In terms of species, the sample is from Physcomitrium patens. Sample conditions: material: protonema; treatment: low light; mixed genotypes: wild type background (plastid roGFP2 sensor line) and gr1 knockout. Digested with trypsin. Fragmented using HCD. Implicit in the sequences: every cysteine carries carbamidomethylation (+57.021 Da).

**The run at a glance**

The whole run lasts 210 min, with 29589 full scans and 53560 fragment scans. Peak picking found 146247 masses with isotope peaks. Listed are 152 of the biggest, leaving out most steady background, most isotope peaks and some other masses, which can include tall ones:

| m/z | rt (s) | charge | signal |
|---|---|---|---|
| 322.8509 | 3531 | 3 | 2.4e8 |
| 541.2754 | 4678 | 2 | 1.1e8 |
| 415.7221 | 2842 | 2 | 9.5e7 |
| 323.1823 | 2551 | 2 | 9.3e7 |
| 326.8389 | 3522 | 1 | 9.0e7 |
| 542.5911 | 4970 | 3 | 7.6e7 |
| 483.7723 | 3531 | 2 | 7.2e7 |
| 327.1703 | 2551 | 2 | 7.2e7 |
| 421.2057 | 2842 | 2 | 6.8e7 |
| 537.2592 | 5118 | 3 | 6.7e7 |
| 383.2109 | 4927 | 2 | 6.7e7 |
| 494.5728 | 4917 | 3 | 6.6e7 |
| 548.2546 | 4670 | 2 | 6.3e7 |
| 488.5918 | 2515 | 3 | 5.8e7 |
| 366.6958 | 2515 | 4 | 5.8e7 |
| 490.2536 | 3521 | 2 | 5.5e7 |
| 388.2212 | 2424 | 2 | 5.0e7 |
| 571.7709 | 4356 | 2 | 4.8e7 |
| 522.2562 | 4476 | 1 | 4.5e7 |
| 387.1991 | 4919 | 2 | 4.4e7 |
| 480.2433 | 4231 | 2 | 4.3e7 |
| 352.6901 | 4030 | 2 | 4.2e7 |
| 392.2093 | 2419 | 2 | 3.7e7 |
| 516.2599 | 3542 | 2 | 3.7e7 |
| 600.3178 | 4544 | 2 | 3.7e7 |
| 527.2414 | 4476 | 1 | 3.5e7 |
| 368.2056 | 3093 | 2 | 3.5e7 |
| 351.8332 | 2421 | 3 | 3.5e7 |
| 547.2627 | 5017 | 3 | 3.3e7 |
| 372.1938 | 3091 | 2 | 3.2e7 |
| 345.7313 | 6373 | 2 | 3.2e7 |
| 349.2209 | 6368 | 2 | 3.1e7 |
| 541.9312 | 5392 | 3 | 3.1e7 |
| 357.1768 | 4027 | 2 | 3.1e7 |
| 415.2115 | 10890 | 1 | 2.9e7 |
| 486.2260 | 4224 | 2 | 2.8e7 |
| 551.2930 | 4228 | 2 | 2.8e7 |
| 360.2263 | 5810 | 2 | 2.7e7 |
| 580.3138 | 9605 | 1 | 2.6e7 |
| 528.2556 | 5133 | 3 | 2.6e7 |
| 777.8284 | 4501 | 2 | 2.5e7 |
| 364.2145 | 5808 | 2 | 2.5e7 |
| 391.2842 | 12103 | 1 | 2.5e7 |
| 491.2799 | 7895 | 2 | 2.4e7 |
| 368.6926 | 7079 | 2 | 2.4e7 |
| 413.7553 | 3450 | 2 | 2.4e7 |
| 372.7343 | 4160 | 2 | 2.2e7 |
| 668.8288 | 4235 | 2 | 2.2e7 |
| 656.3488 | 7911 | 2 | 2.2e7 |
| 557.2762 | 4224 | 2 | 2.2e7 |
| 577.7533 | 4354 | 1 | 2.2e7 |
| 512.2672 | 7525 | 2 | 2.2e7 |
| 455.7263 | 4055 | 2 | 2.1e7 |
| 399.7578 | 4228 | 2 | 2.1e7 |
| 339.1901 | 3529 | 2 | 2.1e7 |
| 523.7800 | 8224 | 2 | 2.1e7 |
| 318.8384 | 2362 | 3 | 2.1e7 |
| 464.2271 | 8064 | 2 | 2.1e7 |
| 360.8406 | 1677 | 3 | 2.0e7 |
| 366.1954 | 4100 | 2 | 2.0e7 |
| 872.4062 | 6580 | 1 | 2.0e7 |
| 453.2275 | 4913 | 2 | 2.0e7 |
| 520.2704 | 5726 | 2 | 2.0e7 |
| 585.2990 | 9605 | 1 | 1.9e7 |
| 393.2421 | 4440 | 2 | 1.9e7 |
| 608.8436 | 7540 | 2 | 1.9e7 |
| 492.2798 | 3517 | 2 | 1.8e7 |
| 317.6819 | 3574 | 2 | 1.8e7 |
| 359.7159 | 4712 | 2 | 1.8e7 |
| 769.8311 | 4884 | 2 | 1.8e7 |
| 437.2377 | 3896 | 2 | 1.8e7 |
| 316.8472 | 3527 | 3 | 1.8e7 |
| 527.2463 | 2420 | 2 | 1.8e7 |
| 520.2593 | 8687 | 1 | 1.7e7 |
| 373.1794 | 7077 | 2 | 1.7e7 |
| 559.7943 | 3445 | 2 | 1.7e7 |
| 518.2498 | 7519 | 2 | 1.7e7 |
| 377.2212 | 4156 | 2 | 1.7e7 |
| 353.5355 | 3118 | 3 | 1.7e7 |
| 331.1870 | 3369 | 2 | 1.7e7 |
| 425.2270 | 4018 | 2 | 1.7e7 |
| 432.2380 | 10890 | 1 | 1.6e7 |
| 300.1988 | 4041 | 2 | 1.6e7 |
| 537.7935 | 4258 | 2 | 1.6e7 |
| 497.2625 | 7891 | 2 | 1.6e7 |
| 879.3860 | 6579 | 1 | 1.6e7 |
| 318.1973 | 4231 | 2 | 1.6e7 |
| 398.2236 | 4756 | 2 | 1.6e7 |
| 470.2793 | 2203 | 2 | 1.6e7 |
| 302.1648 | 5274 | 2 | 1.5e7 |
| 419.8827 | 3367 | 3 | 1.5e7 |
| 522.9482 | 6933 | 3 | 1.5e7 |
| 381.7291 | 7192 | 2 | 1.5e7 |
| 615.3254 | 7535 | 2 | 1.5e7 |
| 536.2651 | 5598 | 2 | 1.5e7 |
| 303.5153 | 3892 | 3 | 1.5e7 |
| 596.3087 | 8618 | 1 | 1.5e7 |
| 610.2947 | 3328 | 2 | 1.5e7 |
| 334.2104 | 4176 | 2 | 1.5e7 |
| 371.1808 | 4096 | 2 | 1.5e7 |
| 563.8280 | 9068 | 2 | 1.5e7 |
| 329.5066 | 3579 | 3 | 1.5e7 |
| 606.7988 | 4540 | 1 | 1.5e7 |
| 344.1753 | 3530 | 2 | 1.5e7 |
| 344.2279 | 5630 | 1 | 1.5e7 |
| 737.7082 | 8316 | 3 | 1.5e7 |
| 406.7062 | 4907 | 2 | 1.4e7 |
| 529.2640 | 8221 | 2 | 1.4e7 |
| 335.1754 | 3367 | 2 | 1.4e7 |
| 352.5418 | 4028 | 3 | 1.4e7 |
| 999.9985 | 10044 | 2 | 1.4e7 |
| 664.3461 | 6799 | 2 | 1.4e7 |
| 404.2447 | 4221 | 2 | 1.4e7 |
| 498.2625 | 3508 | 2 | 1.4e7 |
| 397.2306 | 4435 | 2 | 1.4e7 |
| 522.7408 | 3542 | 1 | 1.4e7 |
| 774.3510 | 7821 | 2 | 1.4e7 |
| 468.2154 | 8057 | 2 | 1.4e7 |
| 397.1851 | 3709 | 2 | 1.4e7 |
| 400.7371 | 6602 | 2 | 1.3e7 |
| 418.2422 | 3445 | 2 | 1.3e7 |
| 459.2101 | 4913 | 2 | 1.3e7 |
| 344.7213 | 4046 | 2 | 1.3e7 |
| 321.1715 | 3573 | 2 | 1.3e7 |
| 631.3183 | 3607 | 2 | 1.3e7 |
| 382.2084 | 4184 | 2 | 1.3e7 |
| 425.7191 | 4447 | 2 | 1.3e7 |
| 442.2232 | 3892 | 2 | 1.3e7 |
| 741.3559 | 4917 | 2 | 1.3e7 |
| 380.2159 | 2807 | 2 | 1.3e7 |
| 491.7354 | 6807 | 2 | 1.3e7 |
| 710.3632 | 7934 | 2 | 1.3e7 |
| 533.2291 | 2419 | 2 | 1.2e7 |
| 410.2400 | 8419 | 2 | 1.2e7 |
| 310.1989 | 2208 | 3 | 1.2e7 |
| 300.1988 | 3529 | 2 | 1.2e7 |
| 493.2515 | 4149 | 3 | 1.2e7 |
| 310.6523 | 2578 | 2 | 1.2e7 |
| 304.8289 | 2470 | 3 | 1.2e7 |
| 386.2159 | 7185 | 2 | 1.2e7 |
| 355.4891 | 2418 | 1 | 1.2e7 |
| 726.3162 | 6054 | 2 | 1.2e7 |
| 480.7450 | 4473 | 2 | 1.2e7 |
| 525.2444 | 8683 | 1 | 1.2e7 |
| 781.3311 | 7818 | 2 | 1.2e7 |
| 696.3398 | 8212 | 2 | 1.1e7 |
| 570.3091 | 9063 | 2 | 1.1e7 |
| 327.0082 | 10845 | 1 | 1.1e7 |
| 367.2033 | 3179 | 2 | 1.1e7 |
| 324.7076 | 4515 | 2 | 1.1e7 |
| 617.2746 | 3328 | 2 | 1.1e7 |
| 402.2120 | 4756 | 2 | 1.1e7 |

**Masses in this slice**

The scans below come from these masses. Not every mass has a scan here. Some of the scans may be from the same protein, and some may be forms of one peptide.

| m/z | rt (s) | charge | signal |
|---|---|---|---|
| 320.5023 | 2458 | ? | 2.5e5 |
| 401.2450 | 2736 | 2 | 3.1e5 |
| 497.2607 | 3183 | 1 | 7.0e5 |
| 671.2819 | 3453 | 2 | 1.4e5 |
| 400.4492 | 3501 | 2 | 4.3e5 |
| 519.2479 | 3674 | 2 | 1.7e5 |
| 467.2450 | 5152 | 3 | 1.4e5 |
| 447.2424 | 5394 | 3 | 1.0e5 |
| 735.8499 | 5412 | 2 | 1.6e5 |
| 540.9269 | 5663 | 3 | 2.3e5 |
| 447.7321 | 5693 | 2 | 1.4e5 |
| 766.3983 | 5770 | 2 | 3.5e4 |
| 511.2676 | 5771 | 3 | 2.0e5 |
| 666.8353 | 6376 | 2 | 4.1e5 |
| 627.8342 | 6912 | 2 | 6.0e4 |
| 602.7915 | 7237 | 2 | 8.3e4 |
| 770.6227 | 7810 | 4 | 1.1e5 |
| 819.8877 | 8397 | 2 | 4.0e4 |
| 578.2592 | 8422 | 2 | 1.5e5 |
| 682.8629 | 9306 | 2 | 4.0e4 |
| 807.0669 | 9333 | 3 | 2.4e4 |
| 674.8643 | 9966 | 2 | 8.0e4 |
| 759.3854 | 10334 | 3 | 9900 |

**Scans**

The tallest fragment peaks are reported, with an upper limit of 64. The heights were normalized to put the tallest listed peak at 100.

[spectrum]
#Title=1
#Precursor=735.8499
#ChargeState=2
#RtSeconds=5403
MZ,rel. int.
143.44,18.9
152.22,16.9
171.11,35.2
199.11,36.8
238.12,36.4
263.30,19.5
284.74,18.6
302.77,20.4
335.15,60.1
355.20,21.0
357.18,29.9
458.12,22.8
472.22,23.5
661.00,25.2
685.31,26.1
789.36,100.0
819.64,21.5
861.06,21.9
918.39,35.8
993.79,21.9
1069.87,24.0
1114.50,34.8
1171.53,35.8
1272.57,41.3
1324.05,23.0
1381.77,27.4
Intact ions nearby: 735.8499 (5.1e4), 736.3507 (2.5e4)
Assignments: y2 at 335.15, y6 at 789.36, y7 at 918.39, y9 at 1114.50, y10 at 1171.53, y11 at 1272.57, y12 2+ at 685.31, b2 at 199.11, b4 at 357.18, a2 at 171.11, int TGPV at 355.20
Potential peptides:
#1 TPTGPVEPIEDCR, 0.99
Protein: SMP-30/Gluconolactonase/LRE-like region domain-containing protein (LOC112281902, A0A2K1KQD2)

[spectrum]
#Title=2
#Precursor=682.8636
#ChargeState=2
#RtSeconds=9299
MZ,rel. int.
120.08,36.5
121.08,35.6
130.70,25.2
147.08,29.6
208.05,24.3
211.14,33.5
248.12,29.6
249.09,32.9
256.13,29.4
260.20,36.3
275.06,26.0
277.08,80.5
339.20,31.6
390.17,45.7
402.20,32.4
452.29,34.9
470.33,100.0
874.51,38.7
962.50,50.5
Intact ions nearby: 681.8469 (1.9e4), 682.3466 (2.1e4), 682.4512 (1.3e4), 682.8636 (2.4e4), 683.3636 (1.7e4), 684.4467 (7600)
Assignments: y2 at 260.20, y4 at 470.33, y8 at 874.51, b2 at 277.08, b3 at 390.17, a2 at 249.09, int PL at 211.14, imm. F at 120.08
Potential peptides:
#1 M[Oxidation]ELTDAAFPLLK, 0.90
Protein: Malate dehydrogenase (LOC112273839, A9TI25)

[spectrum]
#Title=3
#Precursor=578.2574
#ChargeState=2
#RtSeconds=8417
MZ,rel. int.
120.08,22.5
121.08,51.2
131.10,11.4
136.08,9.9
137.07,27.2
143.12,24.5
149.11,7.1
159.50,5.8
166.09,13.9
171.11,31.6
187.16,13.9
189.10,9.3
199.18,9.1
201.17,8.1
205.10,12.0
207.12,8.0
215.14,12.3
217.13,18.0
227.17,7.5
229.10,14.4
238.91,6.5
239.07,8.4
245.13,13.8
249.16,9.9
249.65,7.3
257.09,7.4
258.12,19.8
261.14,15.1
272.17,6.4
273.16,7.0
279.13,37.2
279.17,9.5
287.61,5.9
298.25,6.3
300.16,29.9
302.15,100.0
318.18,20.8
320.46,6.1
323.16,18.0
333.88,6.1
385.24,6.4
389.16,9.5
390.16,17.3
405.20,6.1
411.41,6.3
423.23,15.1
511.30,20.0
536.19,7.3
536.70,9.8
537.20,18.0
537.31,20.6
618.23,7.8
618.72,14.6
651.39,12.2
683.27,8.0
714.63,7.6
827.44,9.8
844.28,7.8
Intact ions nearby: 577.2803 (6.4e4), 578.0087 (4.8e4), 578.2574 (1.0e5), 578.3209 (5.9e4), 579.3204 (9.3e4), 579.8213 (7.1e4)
Assignments: none made
Potential peptides: no peptide assigned

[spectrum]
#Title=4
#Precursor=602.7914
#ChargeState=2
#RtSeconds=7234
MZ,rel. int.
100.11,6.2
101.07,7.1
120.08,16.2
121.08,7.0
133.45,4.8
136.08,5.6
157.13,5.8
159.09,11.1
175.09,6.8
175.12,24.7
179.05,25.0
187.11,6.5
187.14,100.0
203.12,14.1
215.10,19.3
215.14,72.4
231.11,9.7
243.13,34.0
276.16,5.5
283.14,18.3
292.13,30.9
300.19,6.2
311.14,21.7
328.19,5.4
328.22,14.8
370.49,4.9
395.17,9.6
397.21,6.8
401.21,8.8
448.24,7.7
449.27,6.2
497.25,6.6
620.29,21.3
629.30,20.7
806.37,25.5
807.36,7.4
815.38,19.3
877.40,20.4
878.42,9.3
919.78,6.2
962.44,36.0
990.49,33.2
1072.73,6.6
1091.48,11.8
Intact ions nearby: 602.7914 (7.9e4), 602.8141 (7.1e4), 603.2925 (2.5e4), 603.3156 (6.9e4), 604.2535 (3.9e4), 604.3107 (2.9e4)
Assignments: y1 at 175.12, y3 at 401.21, y5 at 629.30, y6 at 815.38, y7 at 962.44, y8 at 1091.48, b2 at 243.13, y4-H2O at 497.25, a2 at 215.14, imm. F at 120.08, imm. W at 159.09
Potential peptides:
#1 IEFWNNPER, 0.99
Protein: PH domain-containing protein (LOC112293564, A9TAG5)

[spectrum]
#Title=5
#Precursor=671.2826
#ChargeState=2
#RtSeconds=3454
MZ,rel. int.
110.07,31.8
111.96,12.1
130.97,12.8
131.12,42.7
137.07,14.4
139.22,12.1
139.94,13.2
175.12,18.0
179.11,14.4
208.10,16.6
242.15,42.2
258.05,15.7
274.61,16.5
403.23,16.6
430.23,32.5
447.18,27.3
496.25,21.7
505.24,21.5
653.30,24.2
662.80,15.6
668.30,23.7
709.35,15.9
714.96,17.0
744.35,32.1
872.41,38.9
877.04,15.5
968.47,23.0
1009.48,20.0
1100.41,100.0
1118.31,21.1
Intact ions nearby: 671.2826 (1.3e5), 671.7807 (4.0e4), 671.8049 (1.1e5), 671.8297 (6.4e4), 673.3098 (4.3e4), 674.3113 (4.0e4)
Assignments: y1 at 175.12, y4 at 496.25, y6 at 668.30, y10 at 1100.41, b2 at 242.15
Potential peptides:
#1 LQSDDDGDSSFR, 0.90
Protein: MGS-like domain-containing protein (LOC112289726, A0A2K1JS14)

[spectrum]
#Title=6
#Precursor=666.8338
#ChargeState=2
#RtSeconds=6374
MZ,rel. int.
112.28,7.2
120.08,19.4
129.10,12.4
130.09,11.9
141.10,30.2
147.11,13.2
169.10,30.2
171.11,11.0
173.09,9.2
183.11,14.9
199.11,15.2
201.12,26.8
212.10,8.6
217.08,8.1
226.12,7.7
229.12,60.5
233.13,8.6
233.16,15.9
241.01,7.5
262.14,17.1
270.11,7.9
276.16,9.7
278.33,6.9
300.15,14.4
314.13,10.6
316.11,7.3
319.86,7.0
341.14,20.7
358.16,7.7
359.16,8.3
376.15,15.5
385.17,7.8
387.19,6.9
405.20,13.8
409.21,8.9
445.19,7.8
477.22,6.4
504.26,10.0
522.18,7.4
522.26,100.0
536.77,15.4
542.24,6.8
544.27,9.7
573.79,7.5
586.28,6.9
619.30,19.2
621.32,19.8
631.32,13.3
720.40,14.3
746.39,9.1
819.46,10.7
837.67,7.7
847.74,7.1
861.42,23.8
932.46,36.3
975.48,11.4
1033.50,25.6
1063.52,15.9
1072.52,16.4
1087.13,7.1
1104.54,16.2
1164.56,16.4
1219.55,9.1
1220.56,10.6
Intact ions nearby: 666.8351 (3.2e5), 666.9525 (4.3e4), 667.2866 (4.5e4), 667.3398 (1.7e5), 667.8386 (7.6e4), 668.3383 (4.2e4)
Assignments: y1 at 147.11, y2 at 276.16, y3 at 405.20, y4 at 504.26, y6 at 746.39, y7 at 861.42, y8 at 932.46, y9 at 1033.50, y10 at 1104.54, y11 at 1219.55, b2 at 229.12, b3 at 300.15, y1-H2O at 129.10, y1-NH3 at 130.09, y3-H2O at 387.19, y10-NH3 2+ at 544.27, a2 at 201.12, int ADE at 316.11, int DEL at 358.16, int DATA at 359.16, y11 iso1 at 1220.56
Potential peptides:
#1 LDATADELVEEK, 0.99
Protein: Malate dehydrogenase (LOC112273839, A9TI25)

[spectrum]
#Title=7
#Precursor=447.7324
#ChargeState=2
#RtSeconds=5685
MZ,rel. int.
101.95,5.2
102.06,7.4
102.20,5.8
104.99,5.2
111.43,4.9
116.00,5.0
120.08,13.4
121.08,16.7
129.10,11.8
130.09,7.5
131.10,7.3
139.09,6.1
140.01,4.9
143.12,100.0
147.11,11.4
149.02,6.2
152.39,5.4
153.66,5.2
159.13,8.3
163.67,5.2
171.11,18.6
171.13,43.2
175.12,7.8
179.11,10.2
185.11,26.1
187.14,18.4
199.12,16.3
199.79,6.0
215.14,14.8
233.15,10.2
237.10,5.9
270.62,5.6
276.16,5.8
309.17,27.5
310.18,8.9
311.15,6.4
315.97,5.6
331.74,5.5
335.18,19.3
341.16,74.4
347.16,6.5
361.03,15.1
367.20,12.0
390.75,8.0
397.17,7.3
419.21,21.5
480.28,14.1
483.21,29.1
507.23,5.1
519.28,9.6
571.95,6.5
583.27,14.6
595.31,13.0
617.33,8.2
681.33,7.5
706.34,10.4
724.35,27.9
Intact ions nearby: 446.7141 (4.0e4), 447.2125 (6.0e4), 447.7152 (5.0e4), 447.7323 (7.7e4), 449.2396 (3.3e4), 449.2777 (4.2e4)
Assignments: y1 at 147.11, y2 at 310.18, y3 at 367.20, y4 at 480.28, y5 at 595.31, y6 at 724.35, b2 at 171.11, y1-H2O at 129.10, y1-NH3 at 130.09, y6-H2O at 706.34, b4-H2O at 397.17, a2 at 143.12, imm. E at 102.06
Potential peptides:
#1 GLEDLGYK, 0.99
Protein: MGS-like domain-containing protein (LOC112289726, A0A2K1JS14)

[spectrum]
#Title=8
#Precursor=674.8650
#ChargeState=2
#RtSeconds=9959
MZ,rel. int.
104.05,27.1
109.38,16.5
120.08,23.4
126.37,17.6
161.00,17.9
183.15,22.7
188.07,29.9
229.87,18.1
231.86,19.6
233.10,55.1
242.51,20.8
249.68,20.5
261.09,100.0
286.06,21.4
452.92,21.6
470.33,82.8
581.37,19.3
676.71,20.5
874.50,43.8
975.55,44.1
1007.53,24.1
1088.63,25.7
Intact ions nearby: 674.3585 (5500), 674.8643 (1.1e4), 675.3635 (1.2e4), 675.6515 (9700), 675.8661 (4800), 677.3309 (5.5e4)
Compared with scan 2, the neutral mass is about 16.00 Da lighter. The peaks in common include that scan's y4 and y8. Moved by the same mass: that scan's b2 to 261.09.
Assignments: y4 at 470.33, y8 at 874.50, y9 at 975.55, y10 at 1088.63, b2 at 261.09, a2 at 233.10, imm. M at 104.05, imm. F at 120.08
Potential peptides:
#1 MELTDAAFPLLK, 0.90
Protein: Malate dehydrogenase (LOC112273839, A9TI25)

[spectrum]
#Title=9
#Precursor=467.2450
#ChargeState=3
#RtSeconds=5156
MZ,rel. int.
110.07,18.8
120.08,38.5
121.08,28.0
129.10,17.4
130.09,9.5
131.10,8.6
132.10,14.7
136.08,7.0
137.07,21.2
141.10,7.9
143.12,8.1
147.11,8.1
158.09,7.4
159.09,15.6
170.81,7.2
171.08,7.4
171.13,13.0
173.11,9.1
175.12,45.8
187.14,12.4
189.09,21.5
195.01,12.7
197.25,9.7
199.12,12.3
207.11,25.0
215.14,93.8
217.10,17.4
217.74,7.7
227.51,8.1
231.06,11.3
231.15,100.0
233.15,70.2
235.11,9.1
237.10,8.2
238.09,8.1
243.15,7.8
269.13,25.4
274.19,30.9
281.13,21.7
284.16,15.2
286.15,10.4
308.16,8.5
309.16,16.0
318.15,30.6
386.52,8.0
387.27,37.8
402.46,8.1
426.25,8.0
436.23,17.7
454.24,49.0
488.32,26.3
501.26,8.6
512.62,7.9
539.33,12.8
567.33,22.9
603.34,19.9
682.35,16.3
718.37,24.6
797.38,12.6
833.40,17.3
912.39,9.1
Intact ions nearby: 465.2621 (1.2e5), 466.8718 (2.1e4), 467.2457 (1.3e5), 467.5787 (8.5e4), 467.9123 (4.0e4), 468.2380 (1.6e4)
Assignments: y1 at 175.12, y2 at 274.19, y3 at 387.27, y4 at 488.32, y5 at 603.34, y6 at 718.37, y7 at 833.40, b2 at 286.15, b4 at 454.24, b5 at 567.33, b6 at 682.35, b7 at 797.38, y1-NH3 at 158.09, b2-NH3 at 269.13, b4-H2O at 436.23, a4 at 426.25, a5 at 539.33
Potential peptides:
#1 ERPALDDDTLVR, 0.99
Protein: Tyrosine--tRNA ligase (LOC112279373, A9RBJ1)

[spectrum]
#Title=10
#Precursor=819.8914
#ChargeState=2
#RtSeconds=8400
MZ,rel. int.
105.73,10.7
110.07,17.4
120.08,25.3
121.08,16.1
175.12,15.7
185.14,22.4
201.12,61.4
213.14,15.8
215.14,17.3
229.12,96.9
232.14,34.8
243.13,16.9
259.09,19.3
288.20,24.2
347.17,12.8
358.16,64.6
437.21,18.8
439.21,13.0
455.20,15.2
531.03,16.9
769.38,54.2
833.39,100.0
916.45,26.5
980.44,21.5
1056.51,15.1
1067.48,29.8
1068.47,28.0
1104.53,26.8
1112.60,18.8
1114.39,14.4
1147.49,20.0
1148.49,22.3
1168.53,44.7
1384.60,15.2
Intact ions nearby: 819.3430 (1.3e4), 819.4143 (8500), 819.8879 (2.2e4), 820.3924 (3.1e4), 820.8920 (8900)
Assignments: y1 at 175.12, y2 at 232.14, y3 at 347.17, y7 at 833.39, y8 at 980.44, y9 at 1067.48, y10 at 1168.53, b2 at 229.12, b3 at 358.16, y7-CH4SO at 769.38, y8-CH4SO at 916.45, y10-CH4SO at 1104.53, a2 at 201.12, int LT at 215.14, int EL at 243.13, int EE at 259.09, imm. F at 120.08
Potential peptides:
#1 VEELTSFPEM[Oxidation]LDGR, 0.99
Protein: MGS-like domain-containing protein (LOC112289726, A0A2K1JS14)

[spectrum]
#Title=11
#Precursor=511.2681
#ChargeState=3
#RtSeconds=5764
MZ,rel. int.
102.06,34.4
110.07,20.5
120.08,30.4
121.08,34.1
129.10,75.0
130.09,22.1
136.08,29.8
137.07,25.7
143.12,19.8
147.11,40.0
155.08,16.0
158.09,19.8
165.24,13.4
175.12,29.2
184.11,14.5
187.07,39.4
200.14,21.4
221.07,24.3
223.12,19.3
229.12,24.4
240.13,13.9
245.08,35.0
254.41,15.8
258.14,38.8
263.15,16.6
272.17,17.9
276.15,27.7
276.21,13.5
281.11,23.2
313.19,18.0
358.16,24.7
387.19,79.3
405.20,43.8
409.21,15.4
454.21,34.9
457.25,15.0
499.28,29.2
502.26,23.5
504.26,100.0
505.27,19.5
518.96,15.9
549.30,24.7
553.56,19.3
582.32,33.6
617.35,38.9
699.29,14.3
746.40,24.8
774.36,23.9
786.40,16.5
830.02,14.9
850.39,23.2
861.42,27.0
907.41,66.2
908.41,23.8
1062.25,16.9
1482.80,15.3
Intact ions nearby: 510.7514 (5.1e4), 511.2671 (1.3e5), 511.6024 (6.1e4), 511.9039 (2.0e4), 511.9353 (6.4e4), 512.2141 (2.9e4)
Relative to scan 6, the neutral mass is about 199.13 Da heavier. Shared peaks include that scan's y1, y2, y3, y4, y6 and y7. Shifted by that mass: scan 6's b3 to 499.28 (b5 here).
Assignments: y1 at 147.11, y2 at 276.15, y3 at 405.20, y4 at 504.26, y5 at 617.35, y6 at 746.40, y7 at 861.42, b2 at 200.14, b5 at 499.28, b8 at 786.40, y1-H2O at 129.10, y1-NH3 at 130.09, y2-H2O at 258.14, y3-H2O at 387.19, b6-H2O at 582.32, int DEL at 358.16, imm. E at 102.06
Potential peptides:
#1 AKLDATADELVEEK, 0.99
Protein: Malate dehydrogenase (LOC112273839, A9TI25)

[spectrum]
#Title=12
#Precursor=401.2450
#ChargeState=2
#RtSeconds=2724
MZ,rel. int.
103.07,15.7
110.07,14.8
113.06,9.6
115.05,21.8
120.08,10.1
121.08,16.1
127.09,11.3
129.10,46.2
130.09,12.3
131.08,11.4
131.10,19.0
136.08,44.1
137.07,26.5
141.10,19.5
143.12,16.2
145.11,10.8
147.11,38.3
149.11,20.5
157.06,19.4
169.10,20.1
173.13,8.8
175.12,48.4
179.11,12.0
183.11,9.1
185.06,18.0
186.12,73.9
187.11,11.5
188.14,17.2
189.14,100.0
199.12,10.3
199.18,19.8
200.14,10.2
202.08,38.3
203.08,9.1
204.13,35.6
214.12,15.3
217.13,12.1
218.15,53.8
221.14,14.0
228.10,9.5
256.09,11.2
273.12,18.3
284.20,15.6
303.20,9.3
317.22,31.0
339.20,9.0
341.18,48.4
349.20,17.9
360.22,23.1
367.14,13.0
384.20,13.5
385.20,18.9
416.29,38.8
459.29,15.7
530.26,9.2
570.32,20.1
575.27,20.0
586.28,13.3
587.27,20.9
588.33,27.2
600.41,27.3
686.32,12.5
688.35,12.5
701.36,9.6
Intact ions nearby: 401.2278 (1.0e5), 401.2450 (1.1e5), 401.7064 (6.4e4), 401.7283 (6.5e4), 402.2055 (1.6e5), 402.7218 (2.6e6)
Assignments: y1 at 147.11, y2 at 218.15, y3 at 317.22, y4 at 416.29, y6 at 600.41, b2 at 202.08, b3 at 273.12, y1-H2O at 129.10, y1-NH3 at 130.09, y2-H2O at 200.14, b2-NH3 at 185.06, b3-NH3 at 256.09, int AIV at 284.20
Potential peptides:
#1 SNAIVVAK, 0.99
Protein: MGS-like domain-containing protein (LOC112289726, A0A2K1JS14)
Further peaks fit a co-eluting peptide: NVEVGVGK (2+), giving y2 at 204.13, b2 at 214.12, y3 at 303.20, y4 at 360.22, y5 at 459.29, y6 at 588.33

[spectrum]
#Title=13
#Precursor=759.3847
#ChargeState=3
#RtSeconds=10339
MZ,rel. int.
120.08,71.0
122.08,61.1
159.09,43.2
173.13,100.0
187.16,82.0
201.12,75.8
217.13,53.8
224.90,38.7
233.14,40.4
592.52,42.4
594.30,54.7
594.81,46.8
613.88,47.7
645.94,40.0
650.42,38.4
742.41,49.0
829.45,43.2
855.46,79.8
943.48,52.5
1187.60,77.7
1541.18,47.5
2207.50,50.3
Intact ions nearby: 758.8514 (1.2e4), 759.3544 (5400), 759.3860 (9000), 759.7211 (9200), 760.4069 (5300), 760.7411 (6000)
Assignments: y3 2+ at 173.13, y7 at 742.41, y9 at 943.48, y11 at 1187.60, y11 2+ at 594.30, b2 at 201.12, imm. F at 120.08, imm. W at 159.09
Potential peptides:
#1 TVVADNWFGVPFNSPNDAVVK, 0.90
Protein: SMP-30/Gluconolactonase/LRE-like region domain-containing protein (LOC112281902, A0A2K1KQD2)

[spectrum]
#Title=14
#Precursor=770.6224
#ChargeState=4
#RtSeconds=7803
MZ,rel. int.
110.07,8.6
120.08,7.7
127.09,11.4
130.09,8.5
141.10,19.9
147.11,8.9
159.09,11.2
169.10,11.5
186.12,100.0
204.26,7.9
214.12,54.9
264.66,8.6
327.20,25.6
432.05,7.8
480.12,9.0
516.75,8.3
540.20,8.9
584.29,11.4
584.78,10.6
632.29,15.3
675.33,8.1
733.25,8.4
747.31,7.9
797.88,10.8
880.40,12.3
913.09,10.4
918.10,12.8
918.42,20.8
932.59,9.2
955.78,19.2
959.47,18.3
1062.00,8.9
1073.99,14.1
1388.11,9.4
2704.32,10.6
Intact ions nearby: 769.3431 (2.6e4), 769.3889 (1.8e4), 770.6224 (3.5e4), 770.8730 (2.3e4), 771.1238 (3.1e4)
Assignments: y1 at 147.11, y6 at 632.29, y7 at 747.31, y9 at 959.47, y11 2+ at 584.29, y24 3+ at 880.40, y25 3+ at 918.10, y26 3+ at 955.78, b2 at 214.12, b3 at 327.20, y1-NH3 at 130.09, a2 at 186.12, imm. H at 110.07, imm. W at 159.09
Potential peptides:
#1 NVIIWGNHSSSQYPDVNHAVIDSPDGEK isolated at M+1, 0.85
Protein: Malate dehydrogenase (LOC112273839, A9TI25)

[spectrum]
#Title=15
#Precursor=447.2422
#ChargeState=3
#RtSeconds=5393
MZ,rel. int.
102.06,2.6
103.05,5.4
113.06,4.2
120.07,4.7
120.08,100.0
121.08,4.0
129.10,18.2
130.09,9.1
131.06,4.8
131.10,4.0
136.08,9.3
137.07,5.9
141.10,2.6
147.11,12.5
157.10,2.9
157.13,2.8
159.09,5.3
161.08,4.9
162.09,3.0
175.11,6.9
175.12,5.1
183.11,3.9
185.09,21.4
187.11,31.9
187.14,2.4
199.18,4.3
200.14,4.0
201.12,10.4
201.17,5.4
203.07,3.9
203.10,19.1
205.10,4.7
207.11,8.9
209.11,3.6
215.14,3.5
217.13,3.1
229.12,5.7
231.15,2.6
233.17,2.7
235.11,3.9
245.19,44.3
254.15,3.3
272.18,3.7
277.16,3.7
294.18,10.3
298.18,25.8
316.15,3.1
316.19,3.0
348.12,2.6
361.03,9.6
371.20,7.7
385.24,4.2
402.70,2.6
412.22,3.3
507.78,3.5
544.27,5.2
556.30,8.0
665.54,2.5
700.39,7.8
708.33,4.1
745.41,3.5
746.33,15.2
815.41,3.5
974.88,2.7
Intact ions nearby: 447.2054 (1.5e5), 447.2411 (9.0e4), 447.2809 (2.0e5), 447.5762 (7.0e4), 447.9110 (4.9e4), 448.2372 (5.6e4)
Assignments: y1 at 147.11, y6 at 700.39, y7 at 815.41, y9 2+ at 507.78, y10 2+ at 556.30, y10 3+ at 371.20, b2 at 229.12, y1-H2O at 129.10, y1-NH3 at 130.09, b5-H2O 2+ at 254.15, a2 at 201.12, a3 at 298.18, imm. E at 102.06
Potential peptides:
#1 IDPAKDPEDVIK, 0.90
Protein: Glucose-6-phosphate 1-dehydrogenase (LOC112273381, A9TA54)

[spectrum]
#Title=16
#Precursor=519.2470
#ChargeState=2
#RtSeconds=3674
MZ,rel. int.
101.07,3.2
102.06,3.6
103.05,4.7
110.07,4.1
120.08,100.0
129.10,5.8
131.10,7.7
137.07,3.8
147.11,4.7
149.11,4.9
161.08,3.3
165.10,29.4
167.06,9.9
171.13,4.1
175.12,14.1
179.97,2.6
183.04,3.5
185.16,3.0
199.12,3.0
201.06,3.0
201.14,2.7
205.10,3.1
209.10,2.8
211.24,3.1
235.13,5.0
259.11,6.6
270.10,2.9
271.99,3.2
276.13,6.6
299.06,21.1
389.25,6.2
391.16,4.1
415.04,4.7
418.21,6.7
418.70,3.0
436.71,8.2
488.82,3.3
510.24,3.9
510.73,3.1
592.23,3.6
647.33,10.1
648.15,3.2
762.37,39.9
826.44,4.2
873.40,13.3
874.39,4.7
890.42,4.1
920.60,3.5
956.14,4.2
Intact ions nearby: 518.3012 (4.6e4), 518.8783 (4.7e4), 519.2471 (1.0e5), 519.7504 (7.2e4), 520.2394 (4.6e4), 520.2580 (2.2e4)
Assignments: y1 at 175.12, y3 at 389.25, y5 at 647.33, y6 at 762.37, y7 at 890.42, b2 at 276.13, b3 at 391.16, y7-NH3 at 873.40, y7-H2O 2+ at 436.71, b2-NH3 at 259.11, precursor-H2O 2+ at 510.24, precursor-NH3 2+ at 510.73, imm. Q at 101.07, imm. E at 102.06, imm. F at 120.08
Potential peptides:
#1 FQDEETIR, 0.98
Protein: a variant or close relative of RRM domain-containing protein (LOC112289852, A0A2K1JRZ2)

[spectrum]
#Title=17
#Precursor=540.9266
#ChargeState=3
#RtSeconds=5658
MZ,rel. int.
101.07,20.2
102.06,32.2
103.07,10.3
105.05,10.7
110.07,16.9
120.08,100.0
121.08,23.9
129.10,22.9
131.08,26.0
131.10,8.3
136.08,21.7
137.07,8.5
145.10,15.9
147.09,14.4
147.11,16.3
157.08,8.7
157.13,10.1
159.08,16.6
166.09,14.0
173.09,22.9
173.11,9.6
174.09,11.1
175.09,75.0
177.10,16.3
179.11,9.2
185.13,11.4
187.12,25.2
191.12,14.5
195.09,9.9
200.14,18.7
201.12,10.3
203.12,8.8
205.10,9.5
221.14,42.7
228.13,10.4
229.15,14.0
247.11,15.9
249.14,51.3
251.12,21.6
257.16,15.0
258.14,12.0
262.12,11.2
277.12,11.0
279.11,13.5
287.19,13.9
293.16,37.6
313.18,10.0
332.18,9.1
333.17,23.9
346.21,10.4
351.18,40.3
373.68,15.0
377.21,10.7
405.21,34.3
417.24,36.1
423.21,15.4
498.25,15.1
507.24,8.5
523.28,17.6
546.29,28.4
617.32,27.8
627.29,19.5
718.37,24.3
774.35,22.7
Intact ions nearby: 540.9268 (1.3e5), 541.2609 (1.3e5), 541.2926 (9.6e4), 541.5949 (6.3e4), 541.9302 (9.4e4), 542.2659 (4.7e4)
Assignments: y1 at 147.11, y3 at 346.21, y4 at 417.24, y5 at 546.29, y6 at 617.32, y7 at 718.37, b2 at 205.10, b3 at 262.12, b5 at 498.25, b6 at 627.29, b7 at 774.35, y1-H2O at 129.10, y2-H2O at 257.16, y2-NH3 at 258.14, a2 at 177.10, imm. Q at 101.07, imm. E at 102.06, imm. H at 110.07, imm. F at 120.08
Potential peptides:
#1 GFGHVEFETAEAAQK, 0.99
Protein: RRM domain-containing protein (LOC112289852, A0A2K1JRZ2)

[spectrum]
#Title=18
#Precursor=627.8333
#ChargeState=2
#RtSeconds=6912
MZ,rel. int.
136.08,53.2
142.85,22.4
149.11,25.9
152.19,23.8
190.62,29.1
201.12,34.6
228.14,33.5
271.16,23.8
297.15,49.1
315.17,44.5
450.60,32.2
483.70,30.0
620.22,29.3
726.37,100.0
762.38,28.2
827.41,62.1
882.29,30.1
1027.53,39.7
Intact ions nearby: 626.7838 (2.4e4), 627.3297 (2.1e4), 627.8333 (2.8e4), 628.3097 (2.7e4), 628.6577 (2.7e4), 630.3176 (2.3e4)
Assignments: y6 at 726.37, y7 at 827.41, y9 at 1027.53, b2 at 228.14, b3 at 315.17, b3-H2O at 297.15, int SI at 201.12
Potential peptides:
#1 INSITPPGNWR, 0.45
#2 LNSITPPGNWR, 0.45
The sequence fits with Ile and with Leu.
Protein: COBRA C-terminal domain-containing protein (LOC112294816, A0A2K1J2Z2)

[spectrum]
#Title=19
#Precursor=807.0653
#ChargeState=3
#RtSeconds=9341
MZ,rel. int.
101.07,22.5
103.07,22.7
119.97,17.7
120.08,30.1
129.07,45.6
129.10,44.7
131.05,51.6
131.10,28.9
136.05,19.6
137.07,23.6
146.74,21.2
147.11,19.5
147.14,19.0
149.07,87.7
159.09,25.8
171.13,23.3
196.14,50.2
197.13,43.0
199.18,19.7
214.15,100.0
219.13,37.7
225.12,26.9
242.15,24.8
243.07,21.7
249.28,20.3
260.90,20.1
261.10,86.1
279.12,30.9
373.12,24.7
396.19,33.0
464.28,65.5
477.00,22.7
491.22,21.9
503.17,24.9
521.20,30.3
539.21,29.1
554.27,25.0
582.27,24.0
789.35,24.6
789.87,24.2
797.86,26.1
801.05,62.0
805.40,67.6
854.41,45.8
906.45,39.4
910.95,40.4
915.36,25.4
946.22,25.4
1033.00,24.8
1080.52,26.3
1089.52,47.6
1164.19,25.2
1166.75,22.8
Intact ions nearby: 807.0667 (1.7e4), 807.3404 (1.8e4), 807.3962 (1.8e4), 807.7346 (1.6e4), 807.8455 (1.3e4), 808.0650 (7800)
Assignments: y1 at 147.11, y4 at 464.28, y7 at 805.40, y8 at 906.45, y14 2+ at 797.86, y15 2+ at 854.41, y16 2+ at 910.95, y20 2+ at 1089.52, b2 at 242.15, y1-H2O at 129.10, y14-NH3 2+ at 789.35, y20-H2O 2+ at 1080.52, b2-NH3 at 225.12, b5-NH3 at 396.19, b6-NH3 at 582.27, a1 at 101.07, a2 at 214.15, precursor-H2O 3+ at 801.05, imm. F at 120.08, imm. W at 159.09
Potential peptides:
#1 QIGGGWLLQDSDDKTPEDLGFK, 0.90
Protein: a variant or close relative of MGS-like domain-containing protein (LOC112289726, A0A2K1JS14)

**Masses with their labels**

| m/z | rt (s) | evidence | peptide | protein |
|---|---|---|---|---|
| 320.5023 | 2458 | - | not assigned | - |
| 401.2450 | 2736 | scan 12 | SNAIVVAK | MGS-like domain-containing protein (A0A2K1JS14) |
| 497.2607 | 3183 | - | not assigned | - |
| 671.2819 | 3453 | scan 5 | LQSDDDGDSSFR | MGS-like domain-containing protein (A0A2K1JS14) |
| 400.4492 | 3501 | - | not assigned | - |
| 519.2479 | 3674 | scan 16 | FQDEETIR | a variant or close relative of RRM domain-containing protein (A0A2K1JRZ2) |
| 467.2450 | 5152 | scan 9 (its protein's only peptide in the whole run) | ERPALDDDTLVR | Tyrosine--tRNA ligase (A9RBJ1) (rests on one peptide) |
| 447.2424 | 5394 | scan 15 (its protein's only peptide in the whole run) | IDPAKDPEDVIK | Glucose-6-phosphate 1-dehydrogenase (A9TA54) (rests on one peptide) |
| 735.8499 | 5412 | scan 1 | TPTGPVEPIEDCR | SMP-30/Gluconolactonase/LRE-like region domain-containing protein (A0A2K1KQD2) |
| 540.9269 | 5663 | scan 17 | GFGHVEFETAEAAQK | RRM domain-containing protein (A0A2K1JRZ2) |
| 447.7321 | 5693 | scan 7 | GLEDLGYK | MGS-like domain-containing protein (A0A2K1JS14) |
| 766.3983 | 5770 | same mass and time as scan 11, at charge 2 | AKLDATADELVEEK | Malate dehydrogenase (A9TI25) |
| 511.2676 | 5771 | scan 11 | AKLDATADELVEEK | Malate dehydrogenase (A9TI25) |
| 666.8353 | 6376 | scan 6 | LDATADELVEEK | Malate dehydrogenase (A9TI25) |
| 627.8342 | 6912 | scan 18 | INSITPPGNWR (I or L uncertain) | COBRA C-terminal domain-containing protein (A0A2K1J2Z2) |
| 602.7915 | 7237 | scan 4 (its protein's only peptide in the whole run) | IEFWNNPER | PH domain-containing protein (A9TAG5) (rests on one peptide) |
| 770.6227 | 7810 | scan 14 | NVIIWGNHSSSQYPDVNHAVIDSPDGEK isolated at M+1 | Malate dehydrogenase (A9TI25) |
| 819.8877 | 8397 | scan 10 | VEELTSFPEM[Oxidation]LDGR | MGS-like domain-containing protein (A0A2K1JS14) |
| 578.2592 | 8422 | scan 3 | not assigned | - |
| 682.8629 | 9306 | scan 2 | M[Oxidation]ELTDAAFPLLK | Malate dehydrogenase (A9TI25) |
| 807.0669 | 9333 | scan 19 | QIGGGWLLQDSDDKTPEDLGFK | a variant or close relative of MGS-like domain-containing protein (A0A2K1JS14) |
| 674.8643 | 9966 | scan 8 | MELTDAAFPLLK | Malate dehydrogenase (A9TI25) |
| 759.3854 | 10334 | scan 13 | TVVADNWFGVPFNSPNDAVVK | SMP-30/Gluconolactonase/LRE-like region domain-containing protein (A0A2K1KQD2) |

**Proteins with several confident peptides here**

- Scans 1 and 13: 2 peptides of SMP-30/Gluconolactonase/LRE-like region domain-containing protein (LOC112281902, A0A2K1KQD2). These scans cover residues 47-59 and 173-193 of its 386 residues.
- Scans 2, 6, 8, 11 and 14: 4 peptides of Malate dehydrogenase (LOC112273839, A9TI25). These scans cover residues 56-67, 181-208 and 311-324 of its 333 residues.
- Scans 5, 7, 10, 12 and 19: 5 peptides of MGS-like domain-containing protein (LOC112289726, A0A2K1JS14) or of its close relatives.
- Scans 16 and 17: 2 peptides of RRM domain-containing protein (LOC112289852, A0A2K1JRZ2) or of its close relatives.